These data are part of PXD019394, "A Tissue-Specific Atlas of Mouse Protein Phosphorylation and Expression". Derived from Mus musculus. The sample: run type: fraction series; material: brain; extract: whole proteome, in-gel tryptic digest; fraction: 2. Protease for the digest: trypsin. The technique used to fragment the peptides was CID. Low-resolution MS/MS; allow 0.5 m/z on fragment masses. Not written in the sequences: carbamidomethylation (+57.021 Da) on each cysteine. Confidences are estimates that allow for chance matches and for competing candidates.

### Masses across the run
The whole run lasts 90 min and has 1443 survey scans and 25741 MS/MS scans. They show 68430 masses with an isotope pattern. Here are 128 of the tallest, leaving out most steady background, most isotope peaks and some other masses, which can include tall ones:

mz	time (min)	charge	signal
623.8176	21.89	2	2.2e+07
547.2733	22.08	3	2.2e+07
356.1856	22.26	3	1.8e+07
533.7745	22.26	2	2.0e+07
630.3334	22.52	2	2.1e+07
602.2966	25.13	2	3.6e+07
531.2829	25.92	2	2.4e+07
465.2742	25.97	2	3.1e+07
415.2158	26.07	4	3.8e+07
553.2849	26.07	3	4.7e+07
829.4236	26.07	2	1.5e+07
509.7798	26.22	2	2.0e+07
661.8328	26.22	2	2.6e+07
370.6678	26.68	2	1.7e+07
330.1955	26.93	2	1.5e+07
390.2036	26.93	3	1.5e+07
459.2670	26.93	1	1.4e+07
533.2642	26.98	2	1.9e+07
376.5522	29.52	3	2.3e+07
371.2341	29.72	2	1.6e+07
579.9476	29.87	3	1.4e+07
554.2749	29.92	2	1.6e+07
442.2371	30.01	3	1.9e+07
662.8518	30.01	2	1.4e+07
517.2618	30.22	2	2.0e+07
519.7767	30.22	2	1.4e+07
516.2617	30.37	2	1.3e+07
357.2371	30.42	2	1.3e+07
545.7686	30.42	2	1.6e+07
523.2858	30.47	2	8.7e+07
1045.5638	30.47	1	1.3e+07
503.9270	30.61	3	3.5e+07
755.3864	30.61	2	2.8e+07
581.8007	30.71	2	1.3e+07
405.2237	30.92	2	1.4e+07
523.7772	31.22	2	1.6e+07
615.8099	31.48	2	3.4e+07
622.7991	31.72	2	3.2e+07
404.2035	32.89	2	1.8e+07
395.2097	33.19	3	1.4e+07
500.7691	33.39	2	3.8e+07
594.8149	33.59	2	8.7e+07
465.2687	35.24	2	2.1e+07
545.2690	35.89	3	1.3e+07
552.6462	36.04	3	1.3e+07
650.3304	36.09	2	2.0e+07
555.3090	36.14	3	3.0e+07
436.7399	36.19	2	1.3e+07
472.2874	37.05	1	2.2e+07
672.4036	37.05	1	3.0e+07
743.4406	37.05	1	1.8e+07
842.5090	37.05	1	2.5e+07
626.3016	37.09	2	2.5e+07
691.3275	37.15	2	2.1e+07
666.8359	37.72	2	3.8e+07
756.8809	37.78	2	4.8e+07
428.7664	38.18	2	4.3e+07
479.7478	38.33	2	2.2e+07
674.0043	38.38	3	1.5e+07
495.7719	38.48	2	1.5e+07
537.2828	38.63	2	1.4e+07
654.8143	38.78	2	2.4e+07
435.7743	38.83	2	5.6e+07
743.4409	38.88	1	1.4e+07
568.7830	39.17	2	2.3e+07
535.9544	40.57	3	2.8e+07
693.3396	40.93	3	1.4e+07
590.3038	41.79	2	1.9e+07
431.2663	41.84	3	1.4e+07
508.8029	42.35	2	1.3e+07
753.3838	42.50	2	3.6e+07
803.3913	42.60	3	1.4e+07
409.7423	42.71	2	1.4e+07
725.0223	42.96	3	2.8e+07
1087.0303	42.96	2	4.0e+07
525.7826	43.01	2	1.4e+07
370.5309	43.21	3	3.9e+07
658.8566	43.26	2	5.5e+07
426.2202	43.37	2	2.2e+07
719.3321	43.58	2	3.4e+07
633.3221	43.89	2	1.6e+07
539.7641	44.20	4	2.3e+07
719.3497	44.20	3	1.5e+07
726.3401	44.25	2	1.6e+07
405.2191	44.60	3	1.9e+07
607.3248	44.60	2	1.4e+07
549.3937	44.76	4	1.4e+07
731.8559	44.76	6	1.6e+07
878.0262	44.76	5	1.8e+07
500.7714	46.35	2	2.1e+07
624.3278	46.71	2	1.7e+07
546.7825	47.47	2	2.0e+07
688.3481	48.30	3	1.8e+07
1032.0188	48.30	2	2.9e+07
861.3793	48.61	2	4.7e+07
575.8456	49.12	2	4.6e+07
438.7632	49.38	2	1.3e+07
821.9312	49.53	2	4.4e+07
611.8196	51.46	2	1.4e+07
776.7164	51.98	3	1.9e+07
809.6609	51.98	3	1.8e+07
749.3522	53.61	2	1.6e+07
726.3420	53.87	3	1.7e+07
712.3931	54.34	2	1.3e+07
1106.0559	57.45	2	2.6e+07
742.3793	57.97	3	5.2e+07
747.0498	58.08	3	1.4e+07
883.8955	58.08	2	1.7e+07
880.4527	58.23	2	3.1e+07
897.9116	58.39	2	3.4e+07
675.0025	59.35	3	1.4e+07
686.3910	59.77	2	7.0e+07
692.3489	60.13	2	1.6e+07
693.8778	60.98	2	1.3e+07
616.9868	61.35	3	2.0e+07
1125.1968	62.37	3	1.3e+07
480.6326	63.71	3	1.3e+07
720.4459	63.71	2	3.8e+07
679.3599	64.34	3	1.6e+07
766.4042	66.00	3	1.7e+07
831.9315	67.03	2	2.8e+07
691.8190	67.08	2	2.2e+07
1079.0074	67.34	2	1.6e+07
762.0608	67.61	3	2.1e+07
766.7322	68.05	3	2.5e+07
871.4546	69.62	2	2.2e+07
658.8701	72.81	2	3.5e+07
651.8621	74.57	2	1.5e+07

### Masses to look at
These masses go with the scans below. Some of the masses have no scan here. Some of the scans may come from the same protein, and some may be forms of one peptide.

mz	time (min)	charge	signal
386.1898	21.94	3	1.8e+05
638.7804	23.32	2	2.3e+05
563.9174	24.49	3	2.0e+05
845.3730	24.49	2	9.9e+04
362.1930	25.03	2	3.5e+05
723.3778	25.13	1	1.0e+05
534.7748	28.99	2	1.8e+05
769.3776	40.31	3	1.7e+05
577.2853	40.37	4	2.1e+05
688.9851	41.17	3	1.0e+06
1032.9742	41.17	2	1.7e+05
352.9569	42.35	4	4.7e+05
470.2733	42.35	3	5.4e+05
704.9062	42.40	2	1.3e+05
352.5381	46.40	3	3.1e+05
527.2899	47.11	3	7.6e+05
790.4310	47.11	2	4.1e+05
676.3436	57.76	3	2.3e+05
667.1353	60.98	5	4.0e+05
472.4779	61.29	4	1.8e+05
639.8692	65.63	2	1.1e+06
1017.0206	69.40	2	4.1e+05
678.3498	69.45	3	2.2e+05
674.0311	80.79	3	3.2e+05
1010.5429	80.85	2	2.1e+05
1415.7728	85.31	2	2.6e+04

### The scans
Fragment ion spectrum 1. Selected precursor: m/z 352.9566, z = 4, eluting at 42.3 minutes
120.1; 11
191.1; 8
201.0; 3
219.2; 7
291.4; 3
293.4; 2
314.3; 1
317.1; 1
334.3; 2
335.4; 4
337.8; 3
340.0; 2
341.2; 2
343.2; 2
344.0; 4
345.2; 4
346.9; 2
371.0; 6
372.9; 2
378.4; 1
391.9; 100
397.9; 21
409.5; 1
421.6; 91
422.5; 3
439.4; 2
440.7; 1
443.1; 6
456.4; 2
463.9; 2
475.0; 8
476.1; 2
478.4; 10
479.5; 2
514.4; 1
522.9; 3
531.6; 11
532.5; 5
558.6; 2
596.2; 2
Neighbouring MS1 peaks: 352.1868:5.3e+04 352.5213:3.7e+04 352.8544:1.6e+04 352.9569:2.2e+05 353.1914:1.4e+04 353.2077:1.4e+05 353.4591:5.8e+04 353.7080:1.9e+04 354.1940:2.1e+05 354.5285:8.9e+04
Best hit: FAELAHLVRPQK (high, 99%)
Protein: Huntingtin (Htt, P42859)
Assigned peaks: 120.1 imm F, 191.1 a2, 201.0 b2-H2O, 219.2 b2, 335.4 b6^2, 371.0 y6^2, 391.9 b7^2, 397.9 y10^3, 421.6 y11^3 or b11^3, 439.4 y7^2, 475.0 y8^2, 531.6 y9^2

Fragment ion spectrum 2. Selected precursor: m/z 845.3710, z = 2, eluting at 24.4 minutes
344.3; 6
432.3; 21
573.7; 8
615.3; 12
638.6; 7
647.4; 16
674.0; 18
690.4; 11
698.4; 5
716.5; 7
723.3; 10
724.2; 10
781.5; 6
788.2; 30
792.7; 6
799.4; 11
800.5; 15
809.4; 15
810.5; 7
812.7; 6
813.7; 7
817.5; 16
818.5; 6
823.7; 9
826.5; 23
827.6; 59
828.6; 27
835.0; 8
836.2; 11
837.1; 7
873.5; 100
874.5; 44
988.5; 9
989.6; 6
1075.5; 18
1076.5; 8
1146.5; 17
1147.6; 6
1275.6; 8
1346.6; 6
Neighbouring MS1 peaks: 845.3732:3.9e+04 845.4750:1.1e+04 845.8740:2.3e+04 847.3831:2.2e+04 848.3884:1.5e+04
Best hit: DEVAEASDPESKPCR (high, 99%)
Protein: Huntingtin (Htt, P42859)
Assigned peaks: 344.3 b3, 432.3 y3, 573.7 y10^2, 615.3 b6, 638.6 y11^2, 647.4 y5, 674.0 y12^2, 723.3 y13^2, 788.2 y14^2, 799.4 b8-H2O, 817.5 b8, 818.5 b8 M+1, 836.2 precursor-H2O^2, 873.5 y7, 874.5 y7 M+1, 988.5 y8, 989.6 y8 M+1, 1075.5 y9, 1076.5 y9 M+1, 1146.5 y10, 1147.6 y10 M+1, 1275.6 y11, 1346.6 y12

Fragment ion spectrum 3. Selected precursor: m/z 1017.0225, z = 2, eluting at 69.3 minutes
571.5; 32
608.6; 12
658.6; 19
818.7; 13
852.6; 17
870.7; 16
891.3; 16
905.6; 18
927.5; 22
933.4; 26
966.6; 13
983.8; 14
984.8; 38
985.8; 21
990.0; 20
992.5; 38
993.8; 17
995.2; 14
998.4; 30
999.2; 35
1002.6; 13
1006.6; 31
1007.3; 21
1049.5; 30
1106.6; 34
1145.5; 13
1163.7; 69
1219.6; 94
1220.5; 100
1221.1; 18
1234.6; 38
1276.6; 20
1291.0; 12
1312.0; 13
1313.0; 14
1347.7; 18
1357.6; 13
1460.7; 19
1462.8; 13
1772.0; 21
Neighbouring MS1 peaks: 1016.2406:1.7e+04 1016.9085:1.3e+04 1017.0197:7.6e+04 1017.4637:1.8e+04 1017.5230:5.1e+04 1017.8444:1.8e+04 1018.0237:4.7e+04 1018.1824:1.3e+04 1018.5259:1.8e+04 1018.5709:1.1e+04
Best hit: SGSIVELLAGGGSSCSPVLSR (high, 99%)
Protein: Huntingtin (Htt, P42859)
Assigned peaks: 571.5 y5, 658.6 y6, 818.7 y7, 852.6 b9-H2O, 870.7 b9, 905.6 y8, 927.5 b10, 966.6 b11-H2O, 984.8 b11, 985.8 b11 M+1, 992.5 y9, 1049.5 y10, 1106.6 y11, 1163.7 y12, 1234.6 y13, 1347.7 y14, 1460.7 y15, 1462.8 b16, 1772.0 b19

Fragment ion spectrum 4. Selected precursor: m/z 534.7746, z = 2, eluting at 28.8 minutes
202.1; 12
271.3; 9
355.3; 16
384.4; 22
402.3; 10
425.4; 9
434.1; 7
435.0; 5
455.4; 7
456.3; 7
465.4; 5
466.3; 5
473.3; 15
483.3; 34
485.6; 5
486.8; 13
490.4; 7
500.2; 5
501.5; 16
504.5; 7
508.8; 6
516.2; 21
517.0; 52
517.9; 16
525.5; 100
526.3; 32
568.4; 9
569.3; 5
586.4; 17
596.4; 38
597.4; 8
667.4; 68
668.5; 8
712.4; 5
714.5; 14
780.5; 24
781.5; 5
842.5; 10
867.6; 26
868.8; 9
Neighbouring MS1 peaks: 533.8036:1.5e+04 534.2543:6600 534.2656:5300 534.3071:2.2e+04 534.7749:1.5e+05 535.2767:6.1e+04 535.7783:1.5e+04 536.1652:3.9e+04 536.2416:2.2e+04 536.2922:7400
Best hit: NSSLALQQAH (high, 99%)
Protein: Huntingtin (Htt, P42859)
Assigned peaks: 202.1 b2, 271.3 b3-H2O, 355.3 y3, 384.4 b4-H2O, 402.3 b4, 425.4 y8-H2O^2, 455.4 b5-H2O, 465.4 y4-H2O, 473.3 b5, 483.3 y4, 525.5 precursor-H2O^2, 568.4 b6-H2O, 586.4 b6, 596.4 y5, 597.4 y5 M+1, 667.4 y6, 668.5 y6 M+1, 714.5 b7, 780.5 y7, 781.5 y7 M+1, 842.5 b8, 867.6 y8, 868.8 y8 M+1

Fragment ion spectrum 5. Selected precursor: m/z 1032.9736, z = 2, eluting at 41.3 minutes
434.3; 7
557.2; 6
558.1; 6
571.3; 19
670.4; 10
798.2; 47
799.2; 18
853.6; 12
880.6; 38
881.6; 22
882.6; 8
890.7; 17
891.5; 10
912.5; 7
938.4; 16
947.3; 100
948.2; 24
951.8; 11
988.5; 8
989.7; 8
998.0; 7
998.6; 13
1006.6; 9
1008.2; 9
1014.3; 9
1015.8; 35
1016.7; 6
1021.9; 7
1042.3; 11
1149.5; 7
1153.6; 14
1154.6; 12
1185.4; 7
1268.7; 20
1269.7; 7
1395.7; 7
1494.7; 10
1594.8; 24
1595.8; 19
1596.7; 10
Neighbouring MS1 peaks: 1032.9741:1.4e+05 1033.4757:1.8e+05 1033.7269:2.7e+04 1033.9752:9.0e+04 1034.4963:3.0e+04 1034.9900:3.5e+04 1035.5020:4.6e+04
Best hit: GDIGQPNDDDSAPLVHCVR (high, 99%)
Protein: Huntingtin (Htt, P42859)
Assigned peaks: 434.3 y3, 571.3 y4, 670.4 y5, 798.2 y14^2, 880.6 y7, 881.6 y7 M+1, 890.7 y16^2, 912.5 b9, 947.3 y17^2, 1153.6 y10, 1154.6 y10 M+1, 1185.4 b12, 1268.7 y11, 1269.7 y11 M+1, 1395.7 b14, 1494.7 b15, 1594.8 y14, 1595.8 y14 M+1

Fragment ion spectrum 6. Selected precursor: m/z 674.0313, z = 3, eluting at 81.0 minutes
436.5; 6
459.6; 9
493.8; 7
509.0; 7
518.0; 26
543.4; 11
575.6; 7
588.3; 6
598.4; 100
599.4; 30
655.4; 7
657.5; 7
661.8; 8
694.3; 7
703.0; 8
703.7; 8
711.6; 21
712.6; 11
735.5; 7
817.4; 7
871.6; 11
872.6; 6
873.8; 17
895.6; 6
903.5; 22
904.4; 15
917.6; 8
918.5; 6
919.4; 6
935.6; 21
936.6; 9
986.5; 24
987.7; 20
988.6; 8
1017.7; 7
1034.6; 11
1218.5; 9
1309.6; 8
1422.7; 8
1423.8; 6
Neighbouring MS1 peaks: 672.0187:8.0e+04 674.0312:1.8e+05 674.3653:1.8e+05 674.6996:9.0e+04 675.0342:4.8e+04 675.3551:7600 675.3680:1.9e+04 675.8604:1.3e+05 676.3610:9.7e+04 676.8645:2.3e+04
Best hit: TLTGNTFSLVDCIPLLQK (high, 99%)
Protein: Huntingtin (Htt, P42859)
Assigned peaks: 436.5 y7^2, 459.6 b9-H2O^2, 493.8 y8^2, 509.0 b10-H2O^2, 518.0 b10^2, 543.4 y9^2, 575.6 b11^2, 588.3 b6, 598.4 y5, 599.4 y5 M+1, 655.4 b12^2, 703.0 b13-H2O^2, 711.6 y6, 712.6 y6 M+1, 735.5 b7, 871.6 y7, 872.6 y7 M+1, 873.8 b16^2, 903.5 y16^2, 935.6 b9, 936.6 b9 M+1, 986.5 y8, 1034.6 b10, 1309.6 b12, 1422.7 b13, 1423.8 b13 M+1

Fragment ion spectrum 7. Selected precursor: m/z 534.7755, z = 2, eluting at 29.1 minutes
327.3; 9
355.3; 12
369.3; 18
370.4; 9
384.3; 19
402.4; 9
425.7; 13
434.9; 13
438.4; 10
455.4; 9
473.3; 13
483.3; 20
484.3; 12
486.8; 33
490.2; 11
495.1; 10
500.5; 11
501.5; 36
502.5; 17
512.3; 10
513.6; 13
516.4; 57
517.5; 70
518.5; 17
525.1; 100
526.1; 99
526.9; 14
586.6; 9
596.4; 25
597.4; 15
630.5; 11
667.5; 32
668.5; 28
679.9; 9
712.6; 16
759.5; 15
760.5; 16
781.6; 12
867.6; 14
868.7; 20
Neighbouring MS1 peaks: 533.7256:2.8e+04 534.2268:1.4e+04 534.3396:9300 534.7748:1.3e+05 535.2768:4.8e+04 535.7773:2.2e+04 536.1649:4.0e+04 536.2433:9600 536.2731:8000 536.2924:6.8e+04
Same precursor as scan 4 and at about the same time. Recurring here: scan 4's b4, b5, y3, y4, y5, y6 and y8.
Best hit: NSSLALQQAH (high, 99%)
Protein: Huntingtin (Htt, P42859)
Assigned peaks: 355.3 y3, 384.3 b4-H2O, 402.4 b4, 473.3 b5, 483.3 y4, 596.4 y5, 667.5 y6, 867.6 y8

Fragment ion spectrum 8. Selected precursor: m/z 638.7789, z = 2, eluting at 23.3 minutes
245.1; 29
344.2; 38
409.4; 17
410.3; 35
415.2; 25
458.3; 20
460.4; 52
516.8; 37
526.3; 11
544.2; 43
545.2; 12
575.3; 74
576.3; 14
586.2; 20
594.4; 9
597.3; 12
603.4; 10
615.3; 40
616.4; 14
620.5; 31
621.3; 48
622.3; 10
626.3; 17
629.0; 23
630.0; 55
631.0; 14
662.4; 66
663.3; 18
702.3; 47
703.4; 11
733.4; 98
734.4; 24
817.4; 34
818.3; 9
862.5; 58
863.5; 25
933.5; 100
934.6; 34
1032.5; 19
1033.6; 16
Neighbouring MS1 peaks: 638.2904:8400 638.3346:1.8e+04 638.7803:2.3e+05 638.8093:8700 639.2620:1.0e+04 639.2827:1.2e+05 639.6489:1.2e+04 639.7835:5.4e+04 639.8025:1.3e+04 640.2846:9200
Compared with scan 2, the neutral mass is about 413.18 Da lighter. Recurring here: scan 2's b3, b6 and b8. Moved by the same mass: that scan's y7 to 460.4 (y4 here), y8 to 575.3 (y5 here), y9 to 662.4 (y6 here), y10 to 733.4 (y7 here), y11 to 862.5 (y8 here).
Best hit: DEVAEASDPESK (high, 99%)
Protein: Huntingtin (Htt, P42859)
Assigned peaks: 245.1 b2, 344.2 b3, 415.2 b4, 460.4 y4, 516.8 y10^2, 526.3 b5-H2O, 544.2 b5, 545.2 b5 M+1, 575.3 y5, 576.3 y5 M+1, 597.3 b6-H2O, 615.3 b6, 616.4 b6 M+1, 630.0 precursor-H2O^2, 662.4 y6, 663.3 y6 M+1, 702.3 b7, 703.4 b7 M+1, 733.4 y7, 734.4 y7 M+1, 817.4 b8, 818.3 b8 M+1, 862.5 y8, 863.5 y8 M+1, 933.5 y9, 934.6 y9 M+1, 1032.5 y10

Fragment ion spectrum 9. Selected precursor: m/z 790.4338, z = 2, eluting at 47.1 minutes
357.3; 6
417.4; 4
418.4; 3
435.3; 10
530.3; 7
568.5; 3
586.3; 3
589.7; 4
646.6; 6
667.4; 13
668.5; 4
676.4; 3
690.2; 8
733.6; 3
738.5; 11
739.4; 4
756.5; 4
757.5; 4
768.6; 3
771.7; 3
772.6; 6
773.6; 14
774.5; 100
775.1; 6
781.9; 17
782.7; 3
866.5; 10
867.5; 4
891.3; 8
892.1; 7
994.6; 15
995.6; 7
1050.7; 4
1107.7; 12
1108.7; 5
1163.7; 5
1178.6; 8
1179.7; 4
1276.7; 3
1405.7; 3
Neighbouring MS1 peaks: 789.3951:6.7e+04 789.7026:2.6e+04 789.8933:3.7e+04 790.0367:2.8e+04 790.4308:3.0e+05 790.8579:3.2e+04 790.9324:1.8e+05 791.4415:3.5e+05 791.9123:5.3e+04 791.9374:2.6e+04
Against scan 7, the neutral mass is about 511.32 Da heavier. Shifted by that mass: that scan's y3 to 866.5 (y7 here), y4 to 994.6 (y8 here), y5 to 1107.7 (y9 here), y6 to 1178.6 (y10 here).
Best hit: NSSLALQQAHLLER (high, 99%)
Protein: Huntingtin (Htt, P42859)
Assigned peaks: 417.4 y3, 530.3 y4, 568.5 b6-H2O, 586.3 b6, 646.6 y11^2, 667.4 y5, 668.5 y5 M+1, 733.6 y13^2, 738.5 y6, 739.4 y6 M+1, 866.5 y7, 867.5 y7 M+1, 994.6 y8, 995.6 y8 M+1, 1050.7 b10, 1107.7 y9, 1108.7 y9 M+1, 1163.7 b11, 1178.6 y10, 1179.7 y10 M+1, 1276.7 b12, 1405.7 b13

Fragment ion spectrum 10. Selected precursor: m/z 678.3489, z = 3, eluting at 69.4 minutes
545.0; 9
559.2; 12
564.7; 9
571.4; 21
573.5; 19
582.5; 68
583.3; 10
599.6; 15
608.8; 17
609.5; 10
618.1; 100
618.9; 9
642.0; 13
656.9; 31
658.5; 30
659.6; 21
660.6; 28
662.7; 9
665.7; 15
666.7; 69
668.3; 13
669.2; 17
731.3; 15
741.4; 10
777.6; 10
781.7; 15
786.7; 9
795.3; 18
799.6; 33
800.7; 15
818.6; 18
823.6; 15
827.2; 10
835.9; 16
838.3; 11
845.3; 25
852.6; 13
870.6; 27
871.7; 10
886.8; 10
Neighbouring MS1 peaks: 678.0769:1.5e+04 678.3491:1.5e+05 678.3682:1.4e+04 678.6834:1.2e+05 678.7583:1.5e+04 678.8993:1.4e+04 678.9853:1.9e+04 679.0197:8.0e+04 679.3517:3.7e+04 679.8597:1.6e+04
The same neutral mass as scan 3, in a different charge state and at about the same time. Recurring here: that scan's b9, y5, y6 and y7.
Best hit: SGSIVELLAGGGSSCSPVLSR (fairly high, 90%)
Protein: Huntingtin (Htt, P42859)
Assigned peaks: 571.4 y5, 573.5 b6 or y12-H2O^2, 582.5 y12^2, 618.1 y13^2, 658.5 y6, 799.6 b8, 800.7 b8 M+1, 818.6 y7, 845.3 y17^2, 852.6 b9-H2O, 870.6 b9, 871.7 b9 M+1, 886.8 b19^2

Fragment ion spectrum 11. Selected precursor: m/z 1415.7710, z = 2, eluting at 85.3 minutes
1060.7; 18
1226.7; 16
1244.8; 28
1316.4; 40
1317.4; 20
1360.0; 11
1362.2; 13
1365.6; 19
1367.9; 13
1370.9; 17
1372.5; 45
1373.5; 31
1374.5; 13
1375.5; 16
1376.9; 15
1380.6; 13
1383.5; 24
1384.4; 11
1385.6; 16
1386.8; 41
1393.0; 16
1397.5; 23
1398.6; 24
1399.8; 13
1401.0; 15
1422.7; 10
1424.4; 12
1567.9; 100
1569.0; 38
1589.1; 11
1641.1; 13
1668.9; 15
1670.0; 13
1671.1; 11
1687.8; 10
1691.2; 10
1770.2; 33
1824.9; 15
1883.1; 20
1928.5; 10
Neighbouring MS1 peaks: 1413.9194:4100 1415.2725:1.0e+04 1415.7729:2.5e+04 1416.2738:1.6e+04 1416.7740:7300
Best hit: TPPPELLQALTTPGGLGQLTLVQEEAR picked at isotope +1 (low, 60%) or anything else (low, 40%)
Protein: Huntingtin (Htt, P42859), if the peptide is right
Assigned peaks: 1060.7 b10, 1226.7 y11-NH3, 1244.8 b12-H2O, 1316.4 y25^2, 1360.0 b13, 1567.9 y15, 1569.0 y15 M+1, 1668.9 y16, 1670.0 y16 M+1, 1770.2 y17, 1883.1 y18

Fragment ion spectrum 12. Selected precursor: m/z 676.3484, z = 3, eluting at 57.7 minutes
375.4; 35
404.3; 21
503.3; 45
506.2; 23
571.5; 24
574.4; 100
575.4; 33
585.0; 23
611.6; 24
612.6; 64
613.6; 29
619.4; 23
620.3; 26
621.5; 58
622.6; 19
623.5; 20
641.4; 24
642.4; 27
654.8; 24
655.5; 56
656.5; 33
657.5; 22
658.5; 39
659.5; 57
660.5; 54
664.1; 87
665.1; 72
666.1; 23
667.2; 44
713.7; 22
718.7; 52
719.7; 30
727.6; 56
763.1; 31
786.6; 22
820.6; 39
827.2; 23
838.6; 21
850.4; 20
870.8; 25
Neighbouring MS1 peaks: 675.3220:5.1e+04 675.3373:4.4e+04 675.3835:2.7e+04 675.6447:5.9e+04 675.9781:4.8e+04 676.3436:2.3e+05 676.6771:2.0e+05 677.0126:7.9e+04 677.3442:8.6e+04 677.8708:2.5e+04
Best hit: VNHCLTICENIVAQSLR (fairly high, 90%)
Protein: Huntingtin (Htt, P42859)
Assigned peaks: 375.4 y3, 503.3 y4, 574.4 y5, 575.4 y5 M+1, 621.5 b10^2, 727.6 b12^2, 763.1 b13^2, 786.6 y7, 827.2 b14^2, 838.6 b7, 870.8 b15^2

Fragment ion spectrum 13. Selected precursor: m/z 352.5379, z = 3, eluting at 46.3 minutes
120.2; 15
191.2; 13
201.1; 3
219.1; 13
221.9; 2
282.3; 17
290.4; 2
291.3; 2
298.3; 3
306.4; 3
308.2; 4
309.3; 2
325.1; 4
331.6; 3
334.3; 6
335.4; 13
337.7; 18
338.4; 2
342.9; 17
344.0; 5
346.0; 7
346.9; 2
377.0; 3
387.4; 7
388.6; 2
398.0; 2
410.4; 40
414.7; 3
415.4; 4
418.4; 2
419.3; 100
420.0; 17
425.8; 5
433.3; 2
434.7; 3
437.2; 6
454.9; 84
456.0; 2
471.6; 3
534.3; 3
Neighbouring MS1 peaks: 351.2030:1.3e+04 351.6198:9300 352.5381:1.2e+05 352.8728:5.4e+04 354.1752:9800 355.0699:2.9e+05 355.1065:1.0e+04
Best hit: FAELAHLVR (medium, 80%) or anything else (very low, 20%)
Protein: Huntingtin (Htt, P42859), if the peptide is right
Assigned peaks: 120.2 imm F, 191.2 a2, 201.1 b2-H2O, 219.1 b2, 335.4 b6^2, 410.4 y7-H2O^2, 419.3 y7^2, 454.9 y8^2

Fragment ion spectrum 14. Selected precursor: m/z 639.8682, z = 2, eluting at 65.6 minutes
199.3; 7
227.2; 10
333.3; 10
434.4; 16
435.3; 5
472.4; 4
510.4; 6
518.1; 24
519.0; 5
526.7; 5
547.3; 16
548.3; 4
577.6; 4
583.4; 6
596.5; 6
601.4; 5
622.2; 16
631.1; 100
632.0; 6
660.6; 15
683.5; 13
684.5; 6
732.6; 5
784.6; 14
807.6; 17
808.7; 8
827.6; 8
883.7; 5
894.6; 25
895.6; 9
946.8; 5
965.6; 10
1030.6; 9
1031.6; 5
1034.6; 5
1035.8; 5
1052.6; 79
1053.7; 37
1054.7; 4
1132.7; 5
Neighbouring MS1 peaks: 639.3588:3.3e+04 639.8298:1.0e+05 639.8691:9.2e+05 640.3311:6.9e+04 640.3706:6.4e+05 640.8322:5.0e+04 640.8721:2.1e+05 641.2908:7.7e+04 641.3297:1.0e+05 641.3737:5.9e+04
Best hit: LLSASFLLTGEK (high, 99%)
Protein: Huntingtin (Htt, P42859)
Assigned peaks: 199.3 a2, 227.2 b2, 333.3 y3, 434.4 y4, 435.3 y4 M+1, 472.4 b5, 518.1 y10-H2O^2, 547.3 y5, 548.3 y5 M+1, 583.4 y11^2, 601.4 b6-H2O, 631.1 precursor-H2O^2, 660.6 y6, 732.6 b7, 807.6 y7, 808.7 y7 M+1, 827.6 b8-H2O, 894.6 y8, 895.6 y8 M+1, 946.8 b9, 965.6 y9, 1034.6 y10-H2O, 1052.6 y10, 1053.7 y10 M+1, 1132.7 b11

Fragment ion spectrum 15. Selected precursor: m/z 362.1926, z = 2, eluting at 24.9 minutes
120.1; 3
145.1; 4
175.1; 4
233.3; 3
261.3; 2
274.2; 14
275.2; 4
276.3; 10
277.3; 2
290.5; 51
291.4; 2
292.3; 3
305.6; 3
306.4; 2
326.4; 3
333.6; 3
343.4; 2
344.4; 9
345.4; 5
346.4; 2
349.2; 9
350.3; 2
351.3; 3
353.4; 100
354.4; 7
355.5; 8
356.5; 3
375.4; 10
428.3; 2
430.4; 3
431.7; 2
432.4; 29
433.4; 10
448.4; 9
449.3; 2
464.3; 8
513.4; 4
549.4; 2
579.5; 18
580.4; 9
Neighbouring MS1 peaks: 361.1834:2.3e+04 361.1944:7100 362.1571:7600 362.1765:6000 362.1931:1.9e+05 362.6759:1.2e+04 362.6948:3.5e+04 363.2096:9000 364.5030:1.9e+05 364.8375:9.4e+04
Best hit: GSFGVTR (high, 99%)
Protein: Huntingtin (Htt, P42859)
Assigned peaks: 145.1 b2, 274.2 b3-H2O, 276.3 y2, 290.5 y5^2, 292.3 b3, 349.2 b4, 350.3 b4 M+1, 353.4 precursor-H2O^2, 375.4 y3, 430.4 b5-H2O, 432.4 y4, 433.4 y4 M+1, 448.4 b5, 449.3 b5 M+1, 549.4 b6, 579.5 y5, 580.4 y5 M+1

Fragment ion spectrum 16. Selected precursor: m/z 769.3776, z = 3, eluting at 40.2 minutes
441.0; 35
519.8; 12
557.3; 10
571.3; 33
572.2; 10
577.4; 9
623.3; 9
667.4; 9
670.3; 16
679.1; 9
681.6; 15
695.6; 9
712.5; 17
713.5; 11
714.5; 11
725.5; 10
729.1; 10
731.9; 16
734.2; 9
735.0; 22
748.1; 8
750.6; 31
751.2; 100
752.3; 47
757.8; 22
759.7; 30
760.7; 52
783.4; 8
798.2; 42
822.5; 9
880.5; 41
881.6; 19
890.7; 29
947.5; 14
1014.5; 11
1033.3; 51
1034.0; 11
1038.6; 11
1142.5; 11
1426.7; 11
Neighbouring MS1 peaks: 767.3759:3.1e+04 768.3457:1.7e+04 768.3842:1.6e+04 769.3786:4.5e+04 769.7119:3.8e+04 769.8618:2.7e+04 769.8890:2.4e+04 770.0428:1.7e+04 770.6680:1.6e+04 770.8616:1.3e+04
Compared with scan 5, the neutral mass is about 241.18 Da heavier. Shared peaks include that scan's y4, y7, y14^2 and y16^2. Moved by the same mass: scan 5's b12 to 1426.7 (b14 here).
Best hit: IKGDIGQPNDDDSAPLVHCVR (fairly high, 90%)
Protein: Huntingtin (Htt, P42859)
Assigned peaks: 441.0 y7^2, 519.8 b10^2 or y9^2, 571.3 y4, 572.2 y4 M+1, 577.4 y10^2 or b11^2, 712.5 b7, 731.9 y20^3, 783.4 y6, 798.2 y14^2, 880.5 y7, 881.6 y7 M+1, 890.7 y16^2, 1033.3 y19^2, 1038.6 y9, 1426.7 b14

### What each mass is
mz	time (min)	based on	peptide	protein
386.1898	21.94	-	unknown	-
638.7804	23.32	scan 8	DEVAEASDPESK	Htt
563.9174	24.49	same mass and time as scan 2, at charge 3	DEVAEASDPESKPCR	Htt
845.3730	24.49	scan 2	DEVAEASDPESKPCR	Htt
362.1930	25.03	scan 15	GSFGVTR	Htt
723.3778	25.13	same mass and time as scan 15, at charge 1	GSFGVTR	Htt
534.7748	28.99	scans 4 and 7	NSSLALQQAH	Htt
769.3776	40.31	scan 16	IKGDIGQPNDDDSAPLVHCVR	Htt
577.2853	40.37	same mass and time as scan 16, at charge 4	IKGDIGQPNDDDSAPLVHCVR	Htt
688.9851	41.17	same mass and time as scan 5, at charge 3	GDIGQPNDDDSAPLVHCVR	Htt
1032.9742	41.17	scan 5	GDIGQPNDDDSAPLVHCVR	Htt
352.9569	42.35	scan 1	FAELAHLVRPQK	Htt
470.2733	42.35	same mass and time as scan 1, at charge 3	FAELAHLVRPQK	Htt
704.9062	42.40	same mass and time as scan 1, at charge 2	FAELAHLVRPQK	Htt
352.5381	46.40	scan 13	FAELAHLVR (uncertain)	Htt, if the peptide is right
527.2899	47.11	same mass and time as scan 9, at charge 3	NSSLALQQAHLLER	Htt
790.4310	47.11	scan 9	NSSLALQQAHLLER	Htt
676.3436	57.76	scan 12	VNHCLTICENIVAQSLR	Htt
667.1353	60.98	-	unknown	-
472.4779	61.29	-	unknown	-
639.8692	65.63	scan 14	LLSASFLLTGEK	Htt
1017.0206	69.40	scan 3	SGSIVELLAGGGSSCSPVLSR	Htt
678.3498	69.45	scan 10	SGSIVELLAGGGSSCSPVLSR	Htt
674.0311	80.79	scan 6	TLTGNTFSLVDCIPLLQK	Htt
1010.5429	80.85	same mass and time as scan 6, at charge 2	TLTGNTFSLVDCIPLLQK	Htt
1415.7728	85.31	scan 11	TPPPELLQALTTPGGLGQLTLVQEEAR picked at isotope +1 (uncertain)	Htt, if the peptide is right

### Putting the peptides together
- Scans 1, 2, 3, 4, 5, 6, 7, 8, 9, 10, 12, 14, 15 and 16: 12 peptides of Huntingtin (Htt, P42859). These scans cover residues 79-95, 169-180, 315-321, 396-416, 599-612, 631-678 and 776-793 of its 3119 residues. Scans 11 and 13 may belong here too.